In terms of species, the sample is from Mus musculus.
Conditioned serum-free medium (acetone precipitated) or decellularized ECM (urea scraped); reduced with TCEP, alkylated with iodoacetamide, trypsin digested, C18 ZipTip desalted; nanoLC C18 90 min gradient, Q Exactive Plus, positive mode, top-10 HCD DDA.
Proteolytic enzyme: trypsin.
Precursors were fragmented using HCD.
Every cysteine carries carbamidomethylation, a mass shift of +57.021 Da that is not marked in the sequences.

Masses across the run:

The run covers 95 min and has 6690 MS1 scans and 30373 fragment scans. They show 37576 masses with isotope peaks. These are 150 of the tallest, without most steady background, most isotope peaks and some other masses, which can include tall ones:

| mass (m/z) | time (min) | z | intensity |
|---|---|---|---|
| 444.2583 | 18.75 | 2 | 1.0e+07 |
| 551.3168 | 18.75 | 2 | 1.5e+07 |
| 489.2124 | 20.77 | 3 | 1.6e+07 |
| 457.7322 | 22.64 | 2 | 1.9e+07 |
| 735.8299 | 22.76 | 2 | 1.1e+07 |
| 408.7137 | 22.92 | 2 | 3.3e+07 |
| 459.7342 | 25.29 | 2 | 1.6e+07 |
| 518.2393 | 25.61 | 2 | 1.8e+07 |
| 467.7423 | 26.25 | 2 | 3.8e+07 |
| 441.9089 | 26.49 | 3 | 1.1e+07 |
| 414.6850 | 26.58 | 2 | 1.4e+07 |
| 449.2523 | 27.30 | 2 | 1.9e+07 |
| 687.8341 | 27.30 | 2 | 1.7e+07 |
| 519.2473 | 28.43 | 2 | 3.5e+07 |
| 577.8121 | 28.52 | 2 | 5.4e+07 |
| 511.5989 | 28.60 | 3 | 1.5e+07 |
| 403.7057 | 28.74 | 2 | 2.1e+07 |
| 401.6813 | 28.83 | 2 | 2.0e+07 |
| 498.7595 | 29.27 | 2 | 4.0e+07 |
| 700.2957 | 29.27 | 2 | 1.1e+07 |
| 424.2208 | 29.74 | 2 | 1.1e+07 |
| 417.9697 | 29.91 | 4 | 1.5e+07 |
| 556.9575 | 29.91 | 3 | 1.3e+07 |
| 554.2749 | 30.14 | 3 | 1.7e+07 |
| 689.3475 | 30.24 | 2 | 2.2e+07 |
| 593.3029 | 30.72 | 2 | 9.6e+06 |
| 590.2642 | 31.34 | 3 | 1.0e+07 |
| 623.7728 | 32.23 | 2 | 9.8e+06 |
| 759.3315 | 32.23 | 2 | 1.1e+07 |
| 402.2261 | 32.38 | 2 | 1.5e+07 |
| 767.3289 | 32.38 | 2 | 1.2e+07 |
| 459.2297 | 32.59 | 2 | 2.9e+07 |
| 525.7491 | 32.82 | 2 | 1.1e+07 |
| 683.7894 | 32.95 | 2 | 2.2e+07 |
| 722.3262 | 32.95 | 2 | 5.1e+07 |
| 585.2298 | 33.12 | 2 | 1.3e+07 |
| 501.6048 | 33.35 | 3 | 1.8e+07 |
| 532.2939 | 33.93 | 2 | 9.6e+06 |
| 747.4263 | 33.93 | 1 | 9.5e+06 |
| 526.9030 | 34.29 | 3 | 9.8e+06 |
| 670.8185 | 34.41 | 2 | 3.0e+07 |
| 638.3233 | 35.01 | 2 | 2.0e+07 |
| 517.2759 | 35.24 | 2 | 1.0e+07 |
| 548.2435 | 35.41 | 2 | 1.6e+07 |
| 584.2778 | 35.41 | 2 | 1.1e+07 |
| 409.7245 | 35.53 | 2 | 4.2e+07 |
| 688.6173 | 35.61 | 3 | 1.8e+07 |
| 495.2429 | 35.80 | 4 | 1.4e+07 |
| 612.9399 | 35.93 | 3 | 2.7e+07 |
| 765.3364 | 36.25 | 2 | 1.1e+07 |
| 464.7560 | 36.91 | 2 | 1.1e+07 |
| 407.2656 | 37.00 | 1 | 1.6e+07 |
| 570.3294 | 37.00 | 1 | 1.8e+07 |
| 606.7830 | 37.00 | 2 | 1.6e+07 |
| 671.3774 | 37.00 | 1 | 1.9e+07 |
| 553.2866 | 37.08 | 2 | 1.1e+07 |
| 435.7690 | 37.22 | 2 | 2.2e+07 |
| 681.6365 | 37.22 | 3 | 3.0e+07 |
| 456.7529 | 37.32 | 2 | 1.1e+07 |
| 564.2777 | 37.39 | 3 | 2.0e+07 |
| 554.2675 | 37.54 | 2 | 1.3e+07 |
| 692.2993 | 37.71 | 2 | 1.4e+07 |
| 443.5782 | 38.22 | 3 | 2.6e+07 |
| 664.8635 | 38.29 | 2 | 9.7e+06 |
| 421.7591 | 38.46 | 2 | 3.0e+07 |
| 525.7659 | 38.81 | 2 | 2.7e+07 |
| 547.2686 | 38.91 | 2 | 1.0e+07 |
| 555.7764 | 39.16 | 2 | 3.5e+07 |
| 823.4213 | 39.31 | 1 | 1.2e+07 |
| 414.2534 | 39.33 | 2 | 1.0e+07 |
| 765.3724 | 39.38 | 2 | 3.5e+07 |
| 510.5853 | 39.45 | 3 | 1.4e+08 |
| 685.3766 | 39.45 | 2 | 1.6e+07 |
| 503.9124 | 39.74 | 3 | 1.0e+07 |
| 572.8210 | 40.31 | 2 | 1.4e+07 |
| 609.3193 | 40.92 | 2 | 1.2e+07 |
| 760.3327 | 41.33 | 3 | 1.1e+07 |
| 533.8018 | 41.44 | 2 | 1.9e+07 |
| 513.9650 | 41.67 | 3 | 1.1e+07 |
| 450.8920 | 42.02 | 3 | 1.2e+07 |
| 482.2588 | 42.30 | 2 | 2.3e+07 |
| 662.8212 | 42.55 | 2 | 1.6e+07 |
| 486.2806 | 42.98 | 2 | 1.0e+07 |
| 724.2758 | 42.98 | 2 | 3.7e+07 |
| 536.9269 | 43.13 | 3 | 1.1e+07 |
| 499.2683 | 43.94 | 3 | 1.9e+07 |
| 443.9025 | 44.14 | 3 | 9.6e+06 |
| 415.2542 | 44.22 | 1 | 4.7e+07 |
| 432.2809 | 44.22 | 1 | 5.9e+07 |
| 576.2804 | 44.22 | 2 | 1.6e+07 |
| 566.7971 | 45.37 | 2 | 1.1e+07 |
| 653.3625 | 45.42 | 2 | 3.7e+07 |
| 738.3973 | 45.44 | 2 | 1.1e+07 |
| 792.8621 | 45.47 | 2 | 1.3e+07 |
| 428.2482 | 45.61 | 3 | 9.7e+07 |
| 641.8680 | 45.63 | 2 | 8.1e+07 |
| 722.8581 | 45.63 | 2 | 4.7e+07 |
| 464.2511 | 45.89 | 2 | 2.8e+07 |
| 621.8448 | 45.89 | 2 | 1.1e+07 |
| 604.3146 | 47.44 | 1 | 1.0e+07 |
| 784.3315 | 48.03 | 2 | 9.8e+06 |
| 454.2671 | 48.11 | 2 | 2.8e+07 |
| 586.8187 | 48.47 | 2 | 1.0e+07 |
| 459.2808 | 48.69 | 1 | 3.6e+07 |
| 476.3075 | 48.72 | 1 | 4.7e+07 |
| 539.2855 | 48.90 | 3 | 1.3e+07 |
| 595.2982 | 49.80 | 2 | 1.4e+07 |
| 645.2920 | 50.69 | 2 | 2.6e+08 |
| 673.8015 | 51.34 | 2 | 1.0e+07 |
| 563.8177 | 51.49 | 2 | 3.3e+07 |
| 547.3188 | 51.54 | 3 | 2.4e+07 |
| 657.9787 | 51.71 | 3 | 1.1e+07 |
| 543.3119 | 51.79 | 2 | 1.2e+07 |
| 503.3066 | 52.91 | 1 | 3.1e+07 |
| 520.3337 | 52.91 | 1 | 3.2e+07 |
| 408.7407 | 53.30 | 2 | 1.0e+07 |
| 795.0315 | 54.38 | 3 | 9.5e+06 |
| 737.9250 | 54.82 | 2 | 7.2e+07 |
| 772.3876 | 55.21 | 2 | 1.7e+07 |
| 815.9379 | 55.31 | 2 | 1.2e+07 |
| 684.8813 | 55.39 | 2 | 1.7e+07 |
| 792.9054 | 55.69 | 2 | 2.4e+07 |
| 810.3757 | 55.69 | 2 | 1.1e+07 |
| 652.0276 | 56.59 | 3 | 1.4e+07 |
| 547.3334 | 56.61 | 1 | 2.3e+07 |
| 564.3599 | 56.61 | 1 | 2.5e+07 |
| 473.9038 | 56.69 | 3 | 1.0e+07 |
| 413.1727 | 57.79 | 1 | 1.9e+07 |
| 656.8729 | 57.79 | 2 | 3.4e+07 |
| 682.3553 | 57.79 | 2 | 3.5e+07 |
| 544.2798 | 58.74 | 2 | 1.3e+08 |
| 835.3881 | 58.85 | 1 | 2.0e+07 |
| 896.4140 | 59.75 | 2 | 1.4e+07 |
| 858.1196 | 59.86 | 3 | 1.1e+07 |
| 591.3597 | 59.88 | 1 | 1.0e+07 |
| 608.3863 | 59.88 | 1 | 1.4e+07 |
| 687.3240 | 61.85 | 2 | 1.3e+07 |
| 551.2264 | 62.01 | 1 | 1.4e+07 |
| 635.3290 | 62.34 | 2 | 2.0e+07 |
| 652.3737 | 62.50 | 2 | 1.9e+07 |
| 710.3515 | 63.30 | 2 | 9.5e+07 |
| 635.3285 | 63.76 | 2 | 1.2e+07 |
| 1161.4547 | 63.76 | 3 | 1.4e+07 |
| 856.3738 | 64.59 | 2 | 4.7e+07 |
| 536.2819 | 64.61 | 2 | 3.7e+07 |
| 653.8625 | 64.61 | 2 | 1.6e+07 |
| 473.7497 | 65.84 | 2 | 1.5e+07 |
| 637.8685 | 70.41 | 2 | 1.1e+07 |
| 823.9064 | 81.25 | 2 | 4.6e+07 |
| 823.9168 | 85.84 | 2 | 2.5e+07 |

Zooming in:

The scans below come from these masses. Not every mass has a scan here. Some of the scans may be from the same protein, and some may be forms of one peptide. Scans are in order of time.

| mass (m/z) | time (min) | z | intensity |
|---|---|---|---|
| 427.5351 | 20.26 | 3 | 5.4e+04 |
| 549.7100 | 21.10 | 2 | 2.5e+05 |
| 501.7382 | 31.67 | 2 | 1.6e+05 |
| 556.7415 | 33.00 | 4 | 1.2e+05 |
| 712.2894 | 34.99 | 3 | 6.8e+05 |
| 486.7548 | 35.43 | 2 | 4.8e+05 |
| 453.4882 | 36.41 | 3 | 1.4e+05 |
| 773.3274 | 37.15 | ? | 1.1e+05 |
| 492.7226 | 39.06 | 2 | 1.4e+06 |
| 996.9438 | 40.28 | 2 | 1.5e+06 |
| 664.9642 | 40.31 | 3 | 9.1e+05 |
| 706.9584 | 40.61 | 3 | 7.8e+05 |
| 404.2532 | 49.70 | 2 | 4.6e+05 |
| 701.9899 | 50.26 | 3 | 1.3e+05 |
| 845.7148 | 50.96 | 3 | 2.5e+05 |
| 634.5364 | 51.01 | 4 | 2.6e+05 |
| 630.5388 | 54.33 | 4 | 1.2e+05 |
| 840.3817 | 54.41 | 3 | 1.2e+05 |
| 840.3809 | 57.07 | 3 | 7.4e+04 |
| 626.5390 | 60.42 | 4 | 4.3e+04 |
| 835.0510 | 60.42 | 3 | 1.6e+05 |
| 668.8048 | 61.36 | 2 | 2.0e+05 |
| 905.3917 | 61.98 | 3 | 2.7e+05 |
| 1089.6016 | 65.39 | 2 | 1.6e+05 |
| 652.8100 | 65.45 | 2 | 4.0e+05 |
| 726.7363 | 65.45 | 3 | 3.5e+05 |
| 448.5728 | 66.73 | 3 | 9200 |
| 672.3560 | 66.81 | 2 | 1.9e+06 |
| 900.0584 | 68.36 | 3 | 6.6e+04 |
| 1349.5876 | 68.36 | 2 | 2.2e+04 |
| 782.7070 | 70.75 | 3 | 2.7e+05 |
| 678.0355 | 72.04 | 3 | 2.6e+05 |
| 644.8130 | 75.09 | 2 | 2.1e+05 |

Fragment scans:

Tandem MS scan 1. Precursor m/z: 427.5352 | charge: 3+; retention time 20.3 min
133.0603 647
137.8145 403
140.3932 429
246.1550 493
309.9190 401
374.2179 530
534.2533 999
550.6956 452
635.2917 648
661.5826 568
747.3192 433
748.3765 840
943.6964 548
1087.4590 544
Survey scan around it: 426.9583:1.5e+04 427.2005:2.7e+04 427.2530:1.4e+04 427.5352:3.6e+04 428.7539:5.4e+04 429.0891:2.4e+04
First choice: DQCKLTCQAR via the M+1 peak
Confidence in the match: confident
Source protein: A disintegrin and metalloproteinase with thrombospondin motifs 4 (Adamts4, Q8BNJ2)
Identified fragments:
246.1550  y2
374.2179  y3
534.2533  y4
635.2917  y5
748.3765  y6
1087.4590  b9-H2O

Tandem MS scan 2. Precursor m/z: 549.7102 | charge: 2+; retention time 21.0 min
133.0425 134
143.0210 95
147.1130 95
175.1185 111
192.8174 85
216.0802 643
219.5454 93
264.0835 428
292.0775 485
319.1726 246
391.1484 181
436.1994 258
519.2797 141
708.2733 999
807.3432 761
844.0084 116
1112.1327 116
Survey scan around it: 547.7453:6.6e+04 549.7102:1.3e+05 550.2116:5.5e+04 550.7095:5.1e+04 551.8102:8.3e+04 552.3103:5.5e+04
First choice: CMVCGGDGSR
Confidence in the match: fairly confident
Source protein: A disintegrin and metalloproteinase with thrombospondin motifs 4 (Adamts4, Q8BNJ2)
Identified fragments:
175.1185  y1
319.1726  y3
708.2733  y7
807.3432  y8
292.0775  b2
391.1484  b3
133.0425  a1
264.0835  a2

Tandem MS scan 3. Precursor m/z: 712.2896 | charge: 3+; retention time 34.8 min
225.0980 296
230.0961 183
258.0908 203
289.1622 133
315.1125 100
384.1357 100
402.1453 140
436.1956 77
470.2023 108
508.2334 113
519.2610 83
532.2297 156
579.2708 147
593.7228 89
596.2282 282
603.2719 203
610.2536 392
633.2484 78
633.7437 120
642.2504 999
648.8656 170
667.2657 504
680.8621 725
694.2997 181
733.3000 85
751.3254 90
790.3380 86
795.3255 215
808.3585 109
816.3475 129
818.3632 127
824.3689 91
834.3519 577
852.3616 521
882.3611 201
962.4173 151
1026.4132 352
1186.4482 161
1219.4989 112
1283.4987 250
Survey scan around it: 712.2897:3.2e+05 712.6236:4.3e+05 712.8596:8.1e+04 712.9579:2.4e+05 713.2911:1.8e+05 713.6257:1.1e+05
First choice: HSPWADGTPCGSSQACM(ox)GGR
Confidence in the match: confident
Source protein: A disintegrin and metalloproteinase with thrombospondin motifs 4 (Adamts4, Q8BNJ2)
Identified fragments:
289.1622  y3
436.1956  y4
596.2282  y5
667.2657  y6
795.3255  y7
882.3611  y8
1026.4132  y10
1186.4482  y11
593.7228  y11 2+
1283.4987  y12
642.2504  y12 2+
225.0980  b2
508.2334  b4
579.2708  b5
694.2997  b6
751.3254  b7
852.3616  b8
532.2297  y5-CH4SO
603.2719  y6-CH4SO
818.3632  y8-CH4SO
962.4173  y10-CH4SO
1219.4989  y12-CH4SO
610.2536  y12-CH4SO 2+
633.2484  y12-H2O 2+
633.7437  y12-NH3 2+
733.3000  b7-H2O
834.3519  b8-H2O
824.3689  a8
230.0961  PC-CO internal
258.0908  PC internal
315.1125  PCG internal
402.1453  PCGS internal
470.2023  PWAD internal

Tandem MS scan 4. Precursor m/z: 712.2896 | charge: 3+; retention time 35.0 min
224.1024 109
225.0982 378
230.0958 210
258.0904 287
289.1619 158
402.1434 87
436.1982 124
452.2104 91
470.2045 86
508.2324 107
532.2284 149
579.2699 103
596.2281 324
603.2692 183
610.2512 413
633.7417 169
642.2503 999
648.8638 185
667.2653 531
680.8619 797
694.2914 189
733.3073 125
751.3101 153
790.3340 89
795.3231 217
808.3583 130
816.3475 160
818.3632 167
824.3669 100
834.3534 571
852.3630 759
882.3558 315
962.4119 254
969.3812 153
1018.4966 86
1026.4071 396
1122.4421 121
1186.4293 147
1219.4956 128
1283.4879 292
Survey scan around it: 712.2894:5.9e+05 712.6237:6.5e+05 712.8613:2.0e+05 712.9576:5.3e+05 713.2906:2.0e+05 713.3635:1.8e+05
Same precursor as scan 3 and at about the same time. The peaks in common include that scan's y5, y6, y7, y8, y10, y11, y12 and y12 2+.
First choice: HSPWADGTPCGSSQACM(ox)GGR
Confidence in the match: confident
Source protein: A disintegrin and metalloproteinase with thrombospondin motifs 4 (Adamts4, Q8BNJ2)
Identified fragments:
289.1619  y3
436.1982  y4
596.2281  y5
667.2653  y6
795.3231  y7
882.3558  y8
969.3812  y9
1026.4071  y10
1186.4293  y11
1283.4879  y12
642.2503  y12 2+
225.0982  b2
508.2324  b4
579.2699  b5
694.2914  b6
751.3101  b7
852.3630  b8
532.2284  y5-CH4SO
603.2692  y6-CH4SO
818.3632  y8-CH4SO
962.4119  y10-CH4SO
1122.4421  y11-CH4SO
1219.4956  y12-CH4SO
610.2512  y12-CH4SO 2+
633.7417  y12-NH3 2+
733.3073  b7-H2O
834.3534  b8-H2O
824.3669  a8
230.0958  PC-CO internal
258.0904  PC internal
402.1434  PCGS internal
470.2045  PWAD internal

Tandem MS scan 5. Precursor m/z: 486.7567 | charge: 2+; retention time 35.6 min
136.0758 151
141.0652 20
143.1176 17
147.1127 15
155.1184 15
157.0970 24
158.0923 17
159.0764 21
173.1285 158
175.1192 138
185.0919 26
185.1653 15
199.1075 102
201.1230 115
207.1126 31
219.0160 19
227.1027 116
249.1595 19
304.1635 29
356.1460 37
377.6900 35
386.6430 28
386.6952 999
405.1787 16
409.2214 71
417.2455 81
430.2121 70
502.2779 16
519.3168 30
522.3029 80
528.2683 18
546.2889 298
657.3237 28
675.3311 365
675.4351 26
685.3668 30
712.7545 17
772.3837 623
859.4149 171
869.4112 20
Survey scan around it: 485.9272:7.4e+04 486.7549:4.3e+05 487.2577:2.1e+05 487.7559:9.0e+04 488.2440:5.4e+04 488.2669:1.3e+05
First choice: ISPEEIER
Confidence in the match: confident
Source protein: Tumor necrosis factor receptor superfamily member 11B (Tnfrsf11b, O08712)
Identified fragments:
175.1192  y1
304.1635  y2
417.2455  y3
546.2889  y4
675.3311  y5
772.3837  y6
386.6952  y6 2+
859.4149  y7
430.2121  y7 2+
201.1230  b2
158.0923  y1-NH3
657.3237  y5-H2O
377.6900  y6-H2O 2+
173.1285  a2
157.0970  SP-CO internal
185.0919  SP internal
199.1075  PE-CO internal
227.1027  PE internal
356.1460  PEE internal

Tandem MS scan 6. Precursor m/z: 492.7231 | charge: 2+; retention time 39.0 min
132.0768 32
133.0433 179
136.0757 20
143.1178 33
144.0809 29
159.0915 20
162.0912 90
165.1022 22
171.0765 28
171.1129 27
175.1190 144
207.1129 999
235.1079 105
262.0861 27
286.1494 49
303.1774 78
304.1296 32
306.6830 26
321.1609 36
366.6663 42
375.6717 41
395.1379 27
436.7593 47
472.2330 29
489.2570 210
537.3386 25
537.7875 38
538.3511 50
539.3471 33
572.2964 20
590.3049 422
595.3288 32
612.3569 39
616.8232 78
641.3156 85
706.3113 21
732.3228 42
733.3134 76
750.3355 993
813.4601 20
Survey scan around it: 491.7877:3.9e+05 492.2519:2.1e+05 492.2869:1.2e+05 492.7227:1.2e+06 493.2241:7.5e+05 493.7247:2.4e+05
First choice: SFCTWQR
Confidence in the match: confident
Source protein: A disintegrin and metalloproteinase with thrombospondin motifs 4 (Adamts4, Q8BNJ2)
Identified fragments:
175.1190  y1
303.1774  y2
489.2570  y3
590.3049  y4
750.3355  y5
375.6717  y5 2+
235.1079  b2
395.1379  b3
286.1494  y2-NH3
472.2330  y3-NH3
572.2964  y4-H2O
732.3228  y5-H2O
733.3134  y5-NH3
366.6663  y5-H2O 2+
207.1129  a2
262.0861  CT internal
133.0433  C(cam) immonium
159.0915  W immonium

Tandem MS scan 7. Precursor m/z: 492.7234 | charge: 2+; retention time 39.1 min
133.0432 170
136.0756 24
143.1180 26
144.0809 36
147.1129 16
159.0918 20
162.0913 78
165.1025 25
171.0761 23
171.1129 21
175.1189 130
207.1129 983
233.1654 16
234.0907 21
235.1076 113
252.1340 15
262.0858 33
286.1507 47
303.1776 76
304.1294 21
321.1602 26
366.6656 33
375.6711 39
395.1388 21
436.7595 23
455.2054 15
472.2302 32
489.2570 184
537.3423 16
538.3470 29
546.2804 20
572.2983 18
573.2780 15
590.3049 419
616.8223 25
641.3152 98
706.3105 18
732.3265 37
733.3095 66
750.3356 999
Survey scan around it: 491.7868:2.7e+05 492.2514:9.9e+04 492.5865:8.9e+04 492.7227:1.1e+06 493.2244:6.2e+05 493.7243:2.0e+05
Same precursor as scan 6 and at about the same time. Shared peaks include that scan's b2, b3, y1, y2, y3, y4, y5 and y5 2+.
First choice: SFCTWQR
Confidence in the match: confident
Source protein: A disintegrin and metalloproteinase with thrombospondin motifs 4 (Adamts4, Q8BNJ2)
Identified fragments:
175.1189  y1
303.1776  y2
489.2570  y3
590.3049  y4
750.3356  y5
375.6711  y5 2+
235.1076  b2
395.1388  b3
286.1507  y2-NH3
472.2302  y3-NH3
572.2983  y4-H2O
573.2780  y4-NH3
732.3265  y5-H2O
733.3095  y5-NH3
366.6656  y5-H2O 2+
207.1129  a2
234.0907  CT-CO internal
262.0858  CT internal
133.0432  C(cam) immonium
159.0918  W immonium

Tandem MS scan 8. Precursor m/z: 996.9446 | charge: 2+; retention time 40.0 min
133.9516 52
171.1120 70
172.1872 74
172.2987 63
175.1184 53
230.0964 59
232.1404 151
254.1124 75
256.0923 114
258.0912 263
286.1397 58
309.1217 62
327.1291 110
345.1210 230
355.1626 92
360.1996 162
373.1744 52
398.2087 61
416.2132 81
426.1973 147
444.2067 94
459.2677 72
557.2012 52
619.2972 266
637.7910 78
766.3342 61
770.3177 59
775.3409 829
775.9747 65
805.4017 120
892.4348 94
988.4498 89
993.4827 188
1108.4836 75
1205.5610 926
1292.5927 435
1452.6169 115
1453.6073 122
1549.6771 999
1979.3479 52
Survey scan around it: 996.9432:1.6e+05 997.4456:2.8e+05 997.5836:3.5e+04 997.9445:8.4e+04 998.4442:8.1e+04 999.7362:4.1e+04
First choice: VADGTPCSPDTSSVCVQGR
Confidence in the match: confident
Source protein: A disintegrin and metalloproteinase with thrombospondin motifs 4 (Adamts4, Q8BNJ2)
Identified fragments:
175.1184  y1
232.1404  y2
360.1996  y3
459.2677  y4
619.2972  y5
805.4017  y7
892.4348  y8
993.4827  y9
1205.5610  y11
1292.5927  y12
1452.6169  y13
1549.6771  y14
775.3409  y14 2+
171.1120  b2
286.1397  b3
444.2067  b5
637.7910  y12-H2O 2+
766.3342  y14-H2O 2+
426.1973  b5-H2O
770.3177  b8-H2O
416.2132  a5
230.0964  PC-CO internal
258.0912  PC internal
345.1210  PCS internal
557.2012  PCSPD internal

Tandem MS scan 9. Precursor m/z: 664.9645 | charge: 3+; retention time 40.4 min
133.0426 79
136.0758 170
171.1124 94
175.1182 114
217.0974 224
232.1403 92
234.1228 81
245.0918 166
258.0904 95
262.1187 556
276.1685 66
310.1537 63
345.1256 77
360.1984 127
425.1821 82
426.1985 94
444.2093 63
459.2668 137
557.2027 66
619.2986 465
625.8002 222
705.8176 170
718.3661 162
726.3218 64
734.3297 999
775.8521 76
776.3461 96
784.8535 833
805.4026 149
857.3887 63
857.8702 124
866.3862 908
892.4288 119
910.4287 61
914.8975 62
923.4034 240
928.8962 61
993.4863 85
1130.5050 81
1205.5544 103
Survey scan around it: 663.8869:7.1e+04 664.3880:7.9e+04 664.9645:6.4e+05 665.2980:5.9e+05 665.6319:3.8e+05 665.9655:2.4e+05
Same neutral mass as scan 8, in a different charge state and at about the same time. Shared peaks include scan 8's y2, y3, y4, y5, y7, y8, y9 and y11.
First choice: VADGTPCSPDTSSVCVQGR
Confidence in the match: confident
Source protein: A disintegrin and metalloproteinase with thrombospondin motifs 4 (Adamts4, Q8BNJ2)
Identified fragments:
175.1182  y1
232.1403  y2
360.1984  y3
459.2668  y4
619.2986  y5
310.1537  y5 2+
718.3661  y6
805.4026  y7
892.4288  y8
993.4863  y9
1205.5544  y11
171.1124  b2
444.2093  b5
426.1985  b5-H2O
557.2027  PCSPD internal
133.0426  C(cam) immonium

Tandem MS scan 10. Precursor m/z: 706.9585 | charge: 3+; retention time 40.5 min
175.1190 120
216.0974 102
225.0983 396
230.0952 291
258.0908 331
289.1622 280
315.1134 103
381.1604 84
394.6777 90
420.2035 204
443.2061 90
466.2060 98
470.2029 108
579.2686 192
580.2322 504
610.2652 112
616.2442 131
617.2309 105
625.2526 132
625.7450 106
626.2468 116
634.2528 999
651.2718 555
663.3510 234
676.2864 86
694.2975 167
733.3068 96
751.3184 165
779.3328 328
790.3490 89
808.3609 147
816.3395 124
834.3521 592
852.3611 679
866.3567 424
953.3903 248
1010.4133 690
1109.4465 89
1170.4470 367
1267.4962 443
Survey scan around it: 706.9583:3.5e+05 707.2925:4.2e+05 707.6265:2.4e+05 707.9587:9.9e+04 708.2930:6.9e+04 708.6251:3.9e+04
Relative to scan 3, the neutral mass is about 15.99 Da lighter. The peaks in common include that scan's b2, b5, b6, b7, b8 and y3. Shifted by that mass: that scan's y4 to 420.2035, y5 to 580.2322, y6 to 651.2718, y7 to 779.3328, y8 to 866.3567.
First choice: HSPWADGTPCGSSQACMGGR
Confidence in the match: confident
Source protein: A disintegrin and metalloproteinase with thrombospondin motifs 4 (Adamts4, Q8BNJ2)
Identified fragments:
175.1190  y1
289.1622  y3
420.2035  y4
580.2322  y5
651.2718  y6
779.3328  y7
866.3567  y8
953.3903  y9
1010.4133  y10
1170.4470  y11
1267.4962  y12
634.2528  y12 2+
225.0983  b2
579.2686  b5
694.2975  b6
751.3184  b7
852.3611  b8
1109.4465  b10
625.2526  y12-H2O 2+
625.7450  y12-NH3 2+
676.2864  b6-H2O
733.3068  b7-H2O
834.3521  b8-H2O
466.2060  b9-H2O 2+
216.0974  SQ internal
230.0952  PC-CO internal
258.0908  PC internal
315.1134  PCG internal
470.2029  PWAD internal
617.2309  PCGSSQ internal
626.2468  y12-NH3 2+ isotope

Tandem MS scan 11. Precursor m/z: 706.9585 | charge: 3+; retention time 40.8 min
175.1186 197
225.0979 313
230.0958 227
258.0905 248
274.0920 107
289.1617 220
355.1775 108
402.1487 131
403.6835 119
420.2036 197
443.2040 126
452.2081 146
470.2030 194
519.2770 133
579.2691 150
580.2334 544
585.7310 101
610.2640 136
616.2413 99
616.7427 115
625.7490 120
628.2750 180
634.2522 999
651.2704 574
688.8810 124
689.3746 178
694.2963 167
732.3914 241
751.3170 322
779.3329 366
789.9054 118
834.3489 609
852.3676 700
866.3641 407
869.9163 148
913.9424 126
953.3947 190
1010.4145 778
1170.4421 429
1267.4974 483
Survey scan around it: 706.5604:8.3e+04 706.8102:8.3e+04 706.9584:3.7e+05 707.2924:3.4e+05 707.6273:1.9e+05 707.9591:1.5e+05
The same precursor as scan 10 and at about the same time. The peaks in common include that scan's y6, y7, y8, y9, y10, y11, y12 and y12 2+.
First choice: HSPWADGTPCGSSQACMGGR
Confidence in the match: confident
Source protein: A disintegrin and metalloproteinase with thrombospondin motifs 4 (Adamts4, Q8BNJ2)
Identified fragments:
175.1186  y1
289.1617  y3
420.2036  y4
580.2334  y5
651.2704  y6
779.3329  y7
866.3641  y8
953.3947  y9
1010.4145  y10
1170.4421  y11
585.7310  y11 2+
1267.4974  y12
634.2522  y12 2+
225.0979  b2
579.2691  b5
694.2963  b6
751.3170  b7
852.3676  b8
834.3489  b8-H2O
230.0958  PC-CO internal
258.0905  PC internal
355.1775  PWA internal
470.2030  PWAD internal
628.2750  PWADGT internal

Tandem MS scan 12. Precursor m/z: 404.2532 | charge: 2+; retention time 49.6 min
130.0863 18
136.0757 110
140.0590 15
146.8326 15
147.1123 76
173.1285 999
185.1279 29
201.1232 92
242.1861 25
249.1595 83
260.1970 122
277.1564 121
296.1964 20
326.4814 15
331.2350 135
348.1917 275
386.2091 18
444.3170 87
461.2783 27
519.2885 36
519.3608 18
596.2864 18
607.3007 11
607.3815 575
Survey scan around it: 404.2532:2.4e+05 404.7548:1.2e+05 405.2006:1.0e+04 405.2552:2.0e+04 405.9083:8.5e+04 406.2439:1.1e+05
First choice: SIYLALK
Confidence in the match: confident
Source protein: A disintegrin and metalloproteinase with thrombospondin motifs 4 (Adamts4, Q8BNJ2)
Identified fragments:
147.1123  y1
260.1970  y2
331.2350  y3
444.3170  y4
607.3815  y5
201.1232  b2
130.0863  y1-NH3
242.1861  y2-H2O
173.1285  a2
185.1279  LA internal
249.1595  IY-CO internal
277.1564  IY internal
348.1917  YLA internal
461.2783  IYLA internal
136.0757  Y immonium

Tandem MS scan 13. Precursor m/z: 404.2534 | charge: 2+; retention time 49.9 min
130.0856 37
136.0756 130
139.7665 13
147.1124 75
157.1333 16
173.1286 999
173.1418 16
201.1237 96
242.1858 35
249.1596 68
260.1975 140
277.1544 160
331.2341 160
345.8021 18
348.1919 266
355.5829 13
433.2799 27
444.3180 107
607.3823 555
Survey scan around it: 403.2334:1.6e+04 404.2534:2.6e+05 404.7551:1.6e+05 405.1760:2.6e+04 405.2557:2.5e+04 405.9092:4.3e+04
The same precursor as scan 12 and at about the same time. The peaks in common include scan 12's b2, y1, y2, y3, y4 and y5.
First choice: SIYLALK
Confidence in the match: confident
Source protein: A disintegrin and metalloproteinase with thrombospondin motifs 4 (Adamts4, Q8BNJ2)
Identified fragments:
147.1124  y1
260.1975  y2
331.2341  y3
444.3180  y4
607.3823  y5
201.1237  b2
130.0856  y1-NH3
242.1858  y2-H2O
173.1286  a2
249.1596  IY-CO internal
277.1544  IY internal
348.1919  YLA internal
136.0756  Y immonium

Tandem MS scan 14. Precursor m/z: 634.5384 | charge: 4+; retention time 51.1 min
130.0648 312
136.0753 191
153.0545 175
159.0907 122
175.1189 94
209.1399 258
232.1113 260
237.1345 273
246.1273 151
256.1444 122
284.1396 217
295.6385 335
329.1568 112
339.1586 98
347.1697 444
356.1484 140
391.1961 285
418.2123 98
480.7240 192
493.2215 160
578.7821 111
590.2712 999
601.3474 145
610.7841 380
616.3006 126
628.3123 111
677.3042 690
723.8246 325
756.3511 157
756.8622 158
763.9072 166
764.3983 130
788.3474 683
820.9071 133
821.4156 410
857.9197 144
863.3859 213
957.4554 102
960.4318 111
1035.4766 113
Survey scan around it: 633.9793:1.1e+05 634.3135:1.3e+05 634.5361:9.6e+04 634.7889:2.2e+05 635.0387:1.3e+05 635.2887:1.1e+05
First choice: HVM(ox)APVM(ox)AHVDPEEPWSPCSAR
Confidence in the match: fairly confident
Source protein: A disintegrin and metalloproteinase with thrombospondin motifs 4 (Adamts4, Q8BNJ2)
Identified fragments:
175.1189  y1
493.2215  y4
590.2712  y5
295.6385  y5 2+
677.3042  y6
339.1586  y6 2+
863.3859  y7
960.4318  y8
480.7240  y8 2+
237.1345  b2
610.7841  b11 2+
723.8246  b13 2+
788.3474  b14 2+
209.1399  a2
256.1444  PW-CO internal
284.1396  PW internal
159.0907  W immonium

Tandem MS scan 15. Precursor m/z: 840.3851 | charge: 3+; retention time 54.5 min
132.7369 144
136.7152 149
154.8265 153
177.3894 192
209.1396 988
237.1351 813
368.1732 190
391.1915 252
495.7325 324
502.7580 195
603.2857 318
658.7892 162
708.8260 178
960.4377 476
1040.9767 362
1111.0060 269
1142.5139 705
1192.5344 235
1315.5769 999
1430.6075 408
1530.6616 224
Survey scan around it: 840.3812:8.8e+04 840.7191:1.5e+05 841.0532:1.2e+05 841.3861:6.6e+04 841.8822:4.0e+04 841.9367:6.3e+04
First choice: HVMAPVM(ox)AHVDPEEPWSPCSAR
Confidence in the match: fairly confident
Source protein: A disintegrin and metalloproteinase with thrombospondin motifs 4 (Adamts4, Q8BNJ2)
Identified fragments:
960.4377  y8
1315.5769  y11
1430.6075  y12
1040.9767  y18 2+
237.1351  b2
368.1732  b3
495.7325  b9 2+
209.1396  a2

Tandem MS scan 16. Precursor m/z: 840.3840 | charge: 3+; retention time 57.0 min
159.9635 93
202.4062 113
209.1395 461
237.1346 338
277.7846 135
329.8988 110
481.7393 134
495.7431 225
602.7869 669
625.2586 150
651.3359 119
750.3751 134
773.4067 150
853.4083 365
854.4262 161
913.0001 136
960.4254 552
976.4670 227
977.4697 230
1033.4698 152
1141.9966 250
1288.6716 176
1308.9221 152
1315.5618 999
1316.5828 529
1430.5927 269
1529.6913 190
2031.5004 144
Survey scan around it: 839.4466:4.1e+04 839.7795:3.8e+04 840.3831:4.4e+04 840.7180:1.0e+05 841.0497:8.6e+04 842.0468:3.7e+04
Same precursor as scan 15, but 2 min later. A modification may sit on another residue here, which would move the fragments between the two sites. Recurring here: that scan's b2, b9 2+, y8, y11 and y12.
First choice: HVM(ox)APVMAHVDPEEPWSPCSAR
Confidence in the match: leaning
Not ruled out: HVMAPVM(ox)AHVDPEEPWSPCSAR [doubtful]
Localization is not certain.
Source protein: A disintegrin and metalloproteinase with thrombospondin motifs 4 (Adamts4, Q8BNJ2)
Identified fragments, assuming the first:
960.4254  y8
1315.5618  y11
1430.5927  y12
1529.6913  y13
1141.9966  y20 2+
237.1346  b2
651.3359  b6
853.4083  b8
495.7431  b9 2+
602.7869  b11 2+
209.1395  a2

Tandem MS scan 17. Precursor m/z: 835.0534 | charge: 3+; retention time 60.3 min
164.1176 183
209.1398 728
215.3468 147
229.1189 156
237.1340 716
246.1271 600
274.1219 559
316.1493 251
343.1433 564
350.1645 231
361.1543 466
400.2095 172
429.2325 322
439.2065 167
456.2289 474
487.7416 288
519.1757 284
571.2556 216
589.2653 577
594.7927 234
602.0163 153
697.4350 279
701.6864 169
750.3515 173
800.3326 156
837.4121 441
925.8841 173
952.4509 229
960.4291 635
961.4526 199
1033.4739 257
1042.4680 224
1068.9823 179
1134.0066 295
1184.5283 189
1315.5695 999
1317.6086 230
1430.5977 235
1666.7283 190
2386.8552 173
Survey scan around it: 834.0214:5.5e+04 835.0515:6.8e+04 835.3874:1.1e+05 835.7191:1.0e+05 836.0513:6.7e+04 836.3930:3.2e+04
Against scan 15, the neutral mass is about 16.00 Da lighter. The peaks in common include that scan's b2, y8, y11 and y12. Shifted by that mass, divided by the ion's charge: scan 15's b9 2+ to 487.7416.
First choice: HVMAPVMAHVDPEEPWSPCSAR
Confidence in the match: fairly confident
Source protein: A disintegrin and metalloproteinase with thrombospondin motifs 4 (Adamts4, Q8BNJ2)
Identified fragments:
960.4291  y8
1315.5695  y11
1430.5977  y12
1666.7283  y14
1134.0066  y20 2+
237.1340  b2
439.2065  b4
837.4121  b8
487.7416  b9 2+
594.7927  b11 2+
350.1645  b3-H2O
209.1398  a2

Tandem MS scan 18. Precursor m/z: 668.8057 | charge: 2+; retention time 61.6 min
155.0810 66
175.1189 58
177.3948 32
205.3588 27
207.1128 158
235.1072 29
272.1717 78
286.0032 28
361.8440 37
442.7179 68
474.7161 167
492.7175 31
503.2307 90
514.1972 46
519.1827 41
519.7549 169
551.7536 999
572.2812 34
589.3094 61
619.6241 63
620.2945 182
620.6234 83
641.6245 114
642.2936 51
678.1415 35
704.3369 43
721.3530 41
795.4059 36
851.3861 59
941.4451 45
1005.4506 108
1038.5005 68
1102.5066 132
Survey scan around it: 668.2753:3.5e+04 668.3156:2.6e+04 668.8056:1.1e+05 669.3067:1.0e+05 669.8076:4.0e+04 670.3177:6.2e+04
First choice: SFPGPM(ox)DW(diox)VPR
Confidence in the match: fairly confident
Source protein: A disintegrin and metalloproteinase with thrombospondin motifs 4 (Adamts4, Q8BNJ2)
Identified fragments:
175.1189  y1
272.1717  y2
589.3094  y4
704.3369  y5
474.7161  y7 2+
1005.4506  y8
503.2307  y8 2+
1102.5066  y9
551.7536  y9 2+
235.1072  b2
572.2812  y4-NH3
442.7179  y7-CH4SO 2+
941.4451  y8-CH4SO
1038.5005  y9-CH4SO
519.7549  y9-CH4SO 2+
207.1128  a2
155.0810  PG internal
514.1972  PGPM(ox)D internal

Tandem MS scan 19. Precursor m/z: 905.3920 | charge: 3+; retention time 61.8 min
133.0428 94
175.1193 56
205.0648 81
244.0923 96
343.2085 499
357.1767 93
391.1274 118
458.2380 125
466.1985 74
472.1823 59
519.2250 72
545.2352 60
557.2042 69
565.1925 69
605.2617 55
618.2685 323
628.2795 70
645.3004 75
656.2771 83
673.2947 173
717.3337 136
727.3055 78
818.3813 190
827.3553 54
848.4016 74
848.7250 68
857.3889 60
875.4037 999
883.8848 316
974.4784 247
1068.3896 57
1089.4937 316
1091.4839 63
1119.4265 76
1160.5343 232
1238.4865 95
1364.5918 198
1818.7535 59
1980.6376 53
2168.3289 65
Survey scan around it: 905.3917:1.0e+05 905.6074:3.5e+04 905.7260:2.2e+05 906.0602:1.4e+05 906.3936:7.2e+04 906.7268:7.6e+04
First choice: QDLCGVSTCDTLGM(ox)ADVGTVCDPAR
Confidence in the match: confident
Source protein: A disintegrin and metalloproteinase with thrombospondin motifs 4 (Adamts4, Q8BNJ2)
Identified fragments:
175.1193  y1
343.2085  y3
458.2380  y4
618.2685  y5
717.3337  y6
818.3813  y7
875.4037  y8
974.4784  y9
1089.4937  y10
1160.5343  y11
1364.5918  y13
244.0923  b2
357.1767  b3
673.2947  b6
857.3889  y8-H2O
557.2042  b5-NH3
645.3004  a6
205.0648  GM(ox) internal
391.1274  GM(ox)AD internal
472.1823  VCDP internal
133.0428  C(cam) immonium

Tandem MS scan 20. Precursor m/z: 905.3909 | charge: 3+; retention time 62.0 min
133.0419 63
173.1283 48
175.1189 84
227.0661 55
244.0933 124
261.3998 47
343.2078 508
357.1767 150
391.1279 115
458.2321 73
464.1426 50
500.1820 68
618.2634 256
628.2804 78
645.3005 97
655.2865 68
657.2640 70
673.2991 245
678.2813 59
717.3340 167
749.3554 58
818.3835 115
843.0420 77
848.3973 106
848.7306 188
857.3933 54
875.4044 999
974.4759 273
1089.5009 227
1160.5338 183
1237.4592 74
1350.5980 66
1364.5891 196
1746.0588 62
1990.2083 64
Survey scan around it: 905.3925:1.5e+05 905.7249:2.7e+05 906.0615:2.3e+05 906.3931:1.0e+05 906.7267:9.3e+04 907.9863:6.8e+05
The same precursor as scan 19 and at about the same time. Shared peaks include that scan's y5, y6, y7, y8, y9, y10, y11 and y13.
First choice: QDLCGVSTCDTLGM(ox)ADVGTVCDPAR
Confidence in the match: confident
Source protein: A disintegrin and metalloproteinase with thrombospondin motifs 4 (Adamts4, Q8BNJ2)
Identified fragments:
175.1189  y1
343.2078  y3
458.2321  y4
618.2634  y5
717.3340  y6
818.3835  y7
875.4044  y8
974.4759  y9
1089.5009  y10
1160.5338  y11
1364.5891  y13
244.0933  b2
357.1767  b3
673.2991  b6
857.3933  y8-H2O
227.0661  b2-NH3
500.1820  b4-NH3
655.2865  b6-H2O
645.3005  a6
391.1279  GM(ox)AD internal
464.1426  STCD internal
133.0419  C(cam) immonium

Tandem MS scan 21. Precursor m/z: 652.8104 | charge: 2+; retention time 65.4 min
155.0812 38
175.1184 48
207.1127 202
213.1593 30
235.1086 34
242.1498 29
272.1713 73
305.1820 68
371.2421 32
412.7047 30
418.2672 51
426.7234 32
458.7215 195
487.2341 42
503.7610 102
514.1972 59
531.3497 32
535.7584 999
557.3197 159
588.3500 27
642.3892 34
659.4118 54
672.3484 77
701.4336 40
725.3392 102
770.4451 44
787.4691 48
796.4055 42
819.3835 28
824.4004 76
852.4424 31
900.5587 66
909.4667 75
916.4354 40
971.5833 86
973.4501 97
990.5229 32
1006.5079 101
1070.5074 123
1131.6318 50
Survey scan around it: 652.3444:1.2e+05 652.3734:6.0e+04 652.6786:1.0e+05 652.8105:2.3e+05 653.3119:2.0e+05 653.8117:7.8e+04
Relative to scan 18, the neutral mass is about 31.99 Da lighter. Shared peaks include scan 18's b2, y1 and y2. Shifted by that mass, divided by the ion's charge: that scan's y4 to 557.3197, y5 to 672.3484, y7 2+ to 458.7215, y8 to 973.4501, y8 2+ to 487.2341.
First choice: SFPGPM(ox)DWVPR
Confidence in the match: confident
Source protein: A disintegrin and metalloproteinase with thrombospondin motifs 4 (Adamts4, Q8BNJ2)
Identified fragments:
175.1184  y1
272.1713  y2
371.2421  y3
557.3197  y4
672.3484  y5
819.3835  y6
916.4354  y7
458.7215  y7 2+
973.4501  y8
487.2341  y8 2+
1070.5074  y9
535.7584  y9 2+
235.1086  b2
852.4424  y7-CH4SO
426.7234  y7-CH4SO 2+
1006.5079  y9-CH4SO
503.7610  y9-CH4SO 2+
207.1127  a2
155.0812  PG internal
514.1972  PGPM(ox)D internal
Probable second peptide in the scan: GRDQGPNVCALQQILGTK (3+), giving y3 305.1820, y4 418.2672, y5 531.3497, y6 659.4118, y7 787.4691, b8 824.4004, y9 971.5833

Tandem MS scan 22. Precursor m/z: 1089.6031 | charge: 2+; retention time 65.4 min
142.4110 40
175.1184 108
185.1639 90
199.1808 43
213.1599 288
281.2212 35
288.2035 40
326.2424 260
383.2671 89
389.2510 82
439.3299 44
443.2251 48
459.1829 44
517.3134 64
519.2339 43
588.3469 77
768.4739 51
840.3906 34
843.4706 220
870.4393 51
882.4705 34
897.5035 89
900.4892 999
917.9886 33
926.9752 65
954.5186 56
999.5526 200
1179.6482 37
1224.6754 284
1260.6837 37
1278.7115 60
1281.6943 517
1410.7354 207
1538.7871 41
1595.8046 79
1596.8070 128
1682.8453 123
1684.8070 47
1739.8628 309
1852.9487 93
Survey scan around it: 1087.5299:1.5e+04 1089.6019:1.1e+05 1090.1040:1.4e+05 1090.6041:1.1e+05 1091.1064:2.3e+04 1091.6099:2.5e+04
First choice: LVILGSGQEGPQVGPSAAQTLR
Confidence in the match: confident
Source protein: A disintegrin and metalloproteinase with thrombospondin motifs 4 (Adamts4, Q8BNJ2)
Identified fragments:
175.1184  y1
288.2035  y2
389.2510  y3
517.3134  y4
588.3469  y5
843.4706  y8
900.4892  y9
999.5526  y10
1224.6754  y12
1281.6943  y13
1410.7354  y14
1538.7871  y15
1595.8046  y16
1682.8453  y17
1739.8628  y18
870.4393  y18 2+
1852.9487  y19
926.9752  y19 2+
213.1599  b2
326.2424  b3
439.3299  b4
768.4739  b8
897.5035  b9
954.5186  b10
1179.6482  b12
1278.7115  b13
882.4705  y9-H2O
917.9886  y19-H2O 2+
1260.6837  b13-H2O
185.1639  a2
383.2671  VILG internal
1596.8070  y16 isotope

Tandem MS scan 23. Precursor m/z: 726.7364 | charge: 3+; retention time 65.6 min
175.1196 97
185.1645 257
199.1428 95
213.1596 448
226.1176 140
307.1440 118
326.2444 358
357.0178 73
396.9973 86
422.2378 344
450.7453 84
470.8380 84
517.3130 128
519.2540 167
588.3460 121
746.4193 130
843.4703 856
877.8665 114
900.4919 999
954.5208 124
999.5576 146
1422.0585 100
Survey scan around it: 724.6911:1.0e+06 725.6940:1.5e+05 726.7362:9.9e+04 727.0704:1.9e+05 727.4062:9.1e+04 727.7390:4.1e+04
The same neutral mass as scan 22, in a different charge state and at about the same time. The peaks in common include that scan's b3, b10, y1, y4, y5, y8, y9 and y10.
First choice: LVILGSGQEGPQVGPSAAQTLR
Confidence in the match: fairly confident
Source protein: A disintegrin and metalloproteinase with thrombospondin motifs 4 (Adamts4, Q8BNJ2)
Identified fragments:
175.1196  y1
517.3130  y4
588.3460  y5
746.4193  y7
843.4703  y8
422.2378  y8 2+
900.4919  y9
450.7453  y9 2+
999.5576  y10
213.1596  b2
326.2444  b3
954.5208  b10
185.1645  a2
226.1176  PQ internal

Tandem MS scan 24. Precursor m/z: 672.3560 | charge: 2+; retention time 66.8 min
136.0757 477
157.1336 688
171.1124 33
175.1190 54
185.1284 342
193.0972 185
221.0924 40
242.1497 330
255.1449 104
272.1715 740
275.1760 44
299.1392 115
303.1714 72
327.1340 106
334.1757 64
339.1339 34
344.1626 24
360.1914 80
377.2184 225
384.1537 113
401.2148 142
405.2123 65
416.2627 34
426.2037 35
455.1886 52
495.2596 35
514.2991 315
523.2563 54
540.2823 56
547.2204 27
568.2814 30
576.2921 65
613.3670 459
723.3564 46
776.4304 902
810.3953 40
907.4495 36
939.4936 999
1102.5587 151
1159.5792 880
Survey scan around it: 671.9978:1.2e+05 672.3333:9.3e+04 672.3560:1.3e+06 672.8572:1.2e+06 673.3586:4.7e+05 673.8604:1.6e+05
First choice: ALGYYYVLEPR
Confidence in the match: confident
Source protein: A disintegrin and metalloproteinase with thrombospondin motifs 4 (Adamts4, Q8BNJ2)
Identified fragments:
175.1190  y1
272.1715  y2
401.2148  y3
514.2991  y4
613.3670  y5
776.4304  y6
939.4936  y7
1102.5587  y8
1159.5792  y9
185.1284  b2
242.1497  b3
405.2123  b4
568.2814  b5
255.1449  y2-NH3
157.1336  a2
377.2184  a4
540.2823  a5
171.1124  LG internal
193.0972  GY-CO internal
221.0924  GY internal
299.1392  YY-CO internal
327.1340  YY internal
334.1757  LGY internal
384.1537  GYY internal
426.2037  YYV internal
547.2204  GYYY internal
136.0757  Y immonium

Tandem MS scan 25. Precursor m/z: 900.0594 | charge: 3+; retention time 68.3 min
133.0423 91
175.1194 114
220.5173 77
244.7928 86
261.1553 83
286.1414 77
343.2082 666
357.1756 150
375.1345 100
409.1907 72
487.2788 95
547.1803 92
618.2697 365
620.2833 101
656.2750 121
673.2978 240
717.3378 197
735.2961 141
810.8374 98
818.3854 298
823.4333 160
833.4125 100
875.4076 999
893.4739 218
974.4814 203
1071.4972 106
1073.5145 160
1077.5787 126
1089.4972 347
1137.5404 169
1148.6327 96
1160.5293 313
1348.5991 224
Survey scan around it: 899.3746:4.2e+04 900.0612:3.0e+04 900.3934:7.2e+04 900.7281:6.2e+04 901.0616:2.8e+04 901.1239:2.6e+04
Relative to scan 20, the neutral mass is about 15.99 Da lighter. Recurring here: scan 20's y3, y5, y6, y7, y8, y9, y10 and y11. Moved by the same mass: that scan's y13 to 1348.5991.
First choice: QDLCGVSTCDTLGMADVGTVCDPAR
Confidence in the match: confident
Source protein: A disintegrin and metalloproteinase with thrombospondin motifs 4 (Adamts4, Q8BNJ2)
Identified fragments:
175.1194  y1
343.2082  y3
618.2697  y5
717.3378  y6
818.3854  y7
875.4076  y8
974.4814  y9
1089.4972  y10
1160.5293  y11
1348.5991  y13
357.1756  b3
673.2978  b6
1071.4972  y10-H2O
656.2750  b6-NH3
286.1414  ADV internal
375.1345  VCD internal
133.0423  C(cam) immonium

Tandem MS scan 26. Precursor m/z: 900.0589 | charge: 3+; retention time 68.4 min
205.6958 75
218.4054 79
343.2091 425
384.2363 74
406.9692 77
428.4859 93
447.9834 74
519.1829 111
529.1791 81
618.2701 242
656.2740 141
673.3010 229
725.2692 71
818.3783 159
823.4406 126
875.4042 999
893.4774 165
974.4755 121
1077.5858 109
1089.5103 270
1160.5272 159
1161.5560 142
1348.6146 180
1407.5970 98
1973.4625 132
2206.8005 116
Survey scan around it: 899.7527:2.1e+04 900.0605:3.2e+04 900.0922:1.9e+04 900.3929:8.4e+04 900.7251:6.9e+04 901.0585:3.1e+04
The same precursor as scan 25 and at about the same time. Recurring here: scan 25's y3, y5, y7, y8, y9, y10, y11 and y13.
First choice: QDLCGVSTCDTLGMADVGTVCDPAR
Confidence in the match: fairly confident
Source protein: A disintegrin and metalloproteinase with thrombospondin motifs 4 (Adamts4, Q8BNJ2)
Identified fragments:
343.2091  y3
618.2701  y5
818.3783  y7
875.4042  y8
974.4755  y9
1089.5103  y10
1160.5272  y11
1348.6146  y13
673.3010  b6
1407.5970  b13
656.2740  b6-NH3

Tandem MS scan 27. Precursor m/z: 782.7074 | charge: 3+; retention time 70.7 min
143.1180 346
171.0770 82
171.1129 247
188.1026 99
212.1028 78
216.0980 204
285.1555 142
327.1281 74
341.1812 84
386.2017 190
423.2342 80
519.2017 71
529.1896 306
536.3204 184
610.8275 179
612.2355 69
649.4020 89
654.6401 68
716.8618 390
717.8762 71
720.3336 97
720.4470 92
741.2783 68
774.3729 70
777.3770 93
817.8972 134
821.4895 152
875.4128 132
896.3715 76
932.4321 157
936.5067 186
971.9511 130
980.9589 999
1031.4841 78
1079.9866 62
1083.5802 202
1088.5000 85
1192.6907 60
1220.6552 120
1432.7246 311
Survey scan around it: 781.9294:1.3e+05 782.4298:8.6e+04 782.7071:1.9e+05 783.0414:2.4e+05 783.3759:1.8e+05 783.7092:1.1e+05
First choice: GLNTPNDSDPDHFDTAILFTR
Confidence in the match: confident
Source protein: A disintegrin and metalloproteinase with thrombospondin motifs 4 (Adamts4, Q8BNJ2)
Identified fragments:
423.2342  y3
536.3204  y4
649.4020  y5
720.4470  y6
821.4895  y7
936.5067  y8
1083.5802  y9
1220.6552  y10
610.8275  y10 2+
1432.7246  y12
716.8618  y12 2+
774.3729  y13 2+
817.8972  y14 2+
875.4128  y15 2+
932.4321  y16 2+
980.9589  y17 2+
1031.4841  y18 2+
1088.5000  y19 2+
171.1129  b2
285.1555  b3
386.2017  b4
971.9511  y17-H2O 2+
1079.9866  y19-NH3 2+
896.3715  b9-H2O
143.1180  a2
188.1026  NT-CO internal
212.1028  PN internal
216.0980  NT internal
327.1281  PND internal
529.1896  PNDSD internal

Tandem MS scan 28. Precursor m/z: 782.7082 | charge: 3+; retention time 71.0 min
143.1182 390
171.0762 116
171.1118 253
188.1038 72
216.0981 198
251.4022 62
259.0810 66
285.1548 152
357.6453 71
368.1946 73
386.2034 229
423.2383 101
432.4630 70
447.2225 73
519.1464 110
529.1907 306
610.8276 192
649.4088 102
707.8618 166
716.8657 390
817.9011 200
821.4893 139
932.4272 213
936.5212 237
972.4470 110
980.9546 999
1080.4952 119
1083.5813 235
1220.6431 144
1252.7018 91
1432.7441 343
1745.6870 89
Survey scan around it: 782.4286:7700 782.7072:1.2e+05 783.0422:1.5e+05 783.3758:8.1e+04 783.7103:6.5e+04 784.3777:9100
Same precursor as scan 27 and at about the same time. Shared peaks include scan 27's y9, y10, y10 2+, y12, y12 2+, y14 2+, y16 2+ and y17 2+.
First choice: GLNTPNDSDPDHFDTAILFTR
Confidence in the match: confident
Source protein: A disintegrin and metalloproteinase with thrombospondin motifs 4 (Adamts4, Q8BNJ2)
Identified fragments:
423.2383  y3
649.4088  y5
821.4893  y7
936.5212  y8
1083.5813  y9
1220.6431  y10
610.8276  y10 2+
1432.7441  y12
716.8657  y12 2+
817.9011  y14 2+
932.4272  y16 2+
980.9546  y17 2+
171.1118  b2
285.1548  b3
386.2034  b4
707.8618  y12-H2O 2+
972.4470  y17-NH3 2+
368.1946  b4-H2O
143.1182  a2
188.1038  NT-CO internal
216.0981  NT internal
529.1907  PNDSD internal

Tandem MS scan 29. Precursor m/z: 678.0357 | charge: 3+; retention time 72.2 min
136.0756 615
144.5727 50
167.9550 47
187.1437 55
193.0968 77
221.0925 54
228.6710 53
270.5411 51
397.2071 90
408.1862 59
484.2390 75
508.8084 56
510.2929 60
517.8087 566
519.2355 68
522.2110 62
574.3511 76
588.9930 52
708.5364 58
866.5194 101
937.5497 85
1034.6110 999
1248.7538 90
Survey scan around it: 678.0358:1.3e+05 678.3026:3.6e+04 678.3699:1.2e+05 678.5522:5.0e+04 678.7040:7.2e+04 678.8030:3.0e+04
First choice: YGYSDVVTIPAGATHILVR
Confidence in the match: fairly confident
Source protein: A disintegrin and metalloproteinase with thrombospondin motifs 4 (Adamts4, Q8BNJ2)
Identified fragments:
866.5194  y8
937.5497  y9
1034.6110  y10
517.8087  y10 2+
574.3511  y11 2+
1248.7538  y12
221.0925  b2
508.8084  y10-H2O 2+
193.0968  a2
136.0756  Y immonium

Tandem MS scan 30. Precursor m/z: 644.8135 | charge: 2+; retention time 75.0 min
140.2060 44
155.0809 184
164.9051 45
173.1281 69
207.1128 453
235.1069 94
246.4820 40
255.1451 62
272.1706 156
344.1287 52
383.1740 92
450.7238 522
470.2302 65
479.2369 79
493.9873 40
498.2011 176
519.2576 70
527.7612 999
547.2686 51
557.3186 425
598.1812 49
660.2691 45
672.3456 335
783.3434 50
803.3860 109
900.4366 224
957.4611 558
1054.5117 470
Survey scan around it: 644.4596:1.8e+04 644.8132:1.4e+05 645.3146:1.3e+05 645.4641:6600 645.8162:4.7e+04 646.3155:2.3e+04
Relative to scan 21, the neutral mass is about 15.99 Da lighter. The peaks in common include scan 21's b2, y2, y4 and y5. Moved by the same mass, divided by the ion's charge: scan 21's y6 to 803.3860, y7 to 900.4366, y7 2+ to 450.7238, y8 to 957.4611, y8 2+ to 479.2369.
First choice: SFPGPMDWVPR
Confidence in the match: confident
Source protein: A disintegrin and metalloproteinase with thrombospondin motifs 4 (Adamts4, Q8BNJ2)
Identified fragments:
272.1706  y2
557.3186  y4
672.3456  y5
803.3860  y6
900.4366  y7
450.7238  y7 2+
957.4611  y8
479.2369  y8 2+
1054.5117  y9
527.7612  y9 2+
235.1069  b2
255.1451  y2-NH3
470.2302  y8-H2O 2+
207.1128  a2
155.0809  PG internal
344.1287  PMD internal
383.1740  PGPM internal
498.2011  PGPMD internal

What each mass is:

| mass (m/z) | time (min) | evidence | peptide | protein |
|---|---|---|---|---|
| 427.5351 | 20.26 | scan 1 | DQCKLTCQAR via the M+1 peak | Adamts4 |
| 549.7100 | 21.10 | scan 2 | CMVCGGDGSR | Adamts4 |
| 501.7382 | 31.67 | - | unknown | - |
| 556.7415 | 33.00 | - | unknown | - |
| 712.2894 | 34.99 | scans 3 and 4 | HSPWADGTPCGSSQACM(ox)GGR | Adamts4 |
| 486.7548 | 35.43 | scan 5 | ISPEEIER | Tnfrsf11b |
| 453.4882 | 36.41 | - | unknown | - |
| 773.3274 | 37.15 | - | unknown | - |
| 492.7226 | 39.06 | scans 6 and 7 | SFCTWQR | Adamts4 |
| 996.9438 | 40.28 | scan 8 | VADGTPCSPDTSSVCVQGR | Adamts4 |
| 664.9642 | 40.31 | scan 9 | VADGTPCSPDTSSVCVQGR | Adamts4 |
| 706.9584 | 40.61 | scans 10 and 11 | HSPWADGTPCGSSQACMGGR | Adamts4 |
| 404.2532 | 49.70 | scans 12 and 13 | SIYLALK | Adamts4 |
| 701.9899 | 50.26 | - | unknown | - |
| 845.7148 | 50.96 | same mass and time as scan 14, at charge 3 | HVM(ox)APVM(ox)AHVDPEEPWSPCSAR | Adamts4 |
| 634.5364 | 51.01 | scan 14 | HVM(ox)APVM(ox)AHVDPEEPWSPCSAR | Adamts4 |
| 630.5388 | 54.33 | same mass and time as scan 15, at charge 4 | HVMAPVM(ox)AHVDPEEPWSPCSAR | Adamts4 |
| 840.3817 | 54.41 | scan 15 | HVMAPVM(ox)AHVDPEEPWSPCSAR | Adamts4 |
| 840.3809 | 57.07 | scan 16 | HVM(ox)APVMAHVDPEEPWSPCSAR (site uncertain) | Adamts4 |
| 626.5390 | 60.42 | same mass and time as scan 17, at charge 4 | HVMAPVMAHVDPEEPWSPCSAR | Adamts4 |
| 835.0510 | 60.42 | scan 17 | HVMAPVMAHVDPEEPWSPCSAR | Adamts4 |
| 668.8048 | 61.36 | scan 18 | SFPGPM(ox)DW(diox)VPR | Adamts4 |
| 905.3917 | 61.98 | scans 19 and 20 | QDLCGVSTCDTLGM(ox)ADVGTVCDPAR | Adamts4 |
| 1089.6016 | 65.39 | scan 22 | LVILGSGQEGPQVGPSAAQTLR | Adamts4 |
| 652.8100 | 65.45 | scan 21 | SFPGPM(ox)DWVPR | Adamts4 |
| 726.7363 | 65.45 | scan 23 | LVILGSGQEGPQVGPSAAQTLR | Adamts4 |
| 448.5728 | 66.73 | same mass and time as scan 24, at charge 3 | ALGYYYVLEPR | Adamts4 |
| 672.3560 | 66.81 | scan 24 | ALGYYYVLEPR | Adamts4 |
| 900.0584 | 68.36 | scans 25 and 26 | QDLCGVSTCDTLGMADVGTVCDPAR | Adamts4 |
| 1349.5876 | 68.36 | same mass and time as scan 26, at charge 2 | QDLCGVSTCDTLGMADVGTVCDPAR | Adamts4 |
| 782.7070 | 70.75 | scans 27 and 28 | GLNTPNDSDPDHFDTAILFTR | Adamts4 |
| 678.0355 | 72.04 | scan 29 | YGYSDVVTIPAGATHILVR | Adamts4 |
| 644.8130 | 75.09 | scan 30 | SFPGPMDWVPR | Adamts4 |

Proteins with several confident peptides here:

- Scans 1, 2, 3, 4, 6, 7, 8, 9, 10, 11, 12, 13, 14, 15, 16, 17, 18, 19, 20, 21, 22, 23, 24, 25, 26, 27, 28, 29 and 30: 13 peptides of A disintegrin and metalloproteinase with thrombospondin motifs 4 (Adamts4, Q8BNJ2). These scans cover residues 265-339, 385-406, 482-501, 595-605, 613-652, 671-680, 693-711 and 720-726 of its 833 residues.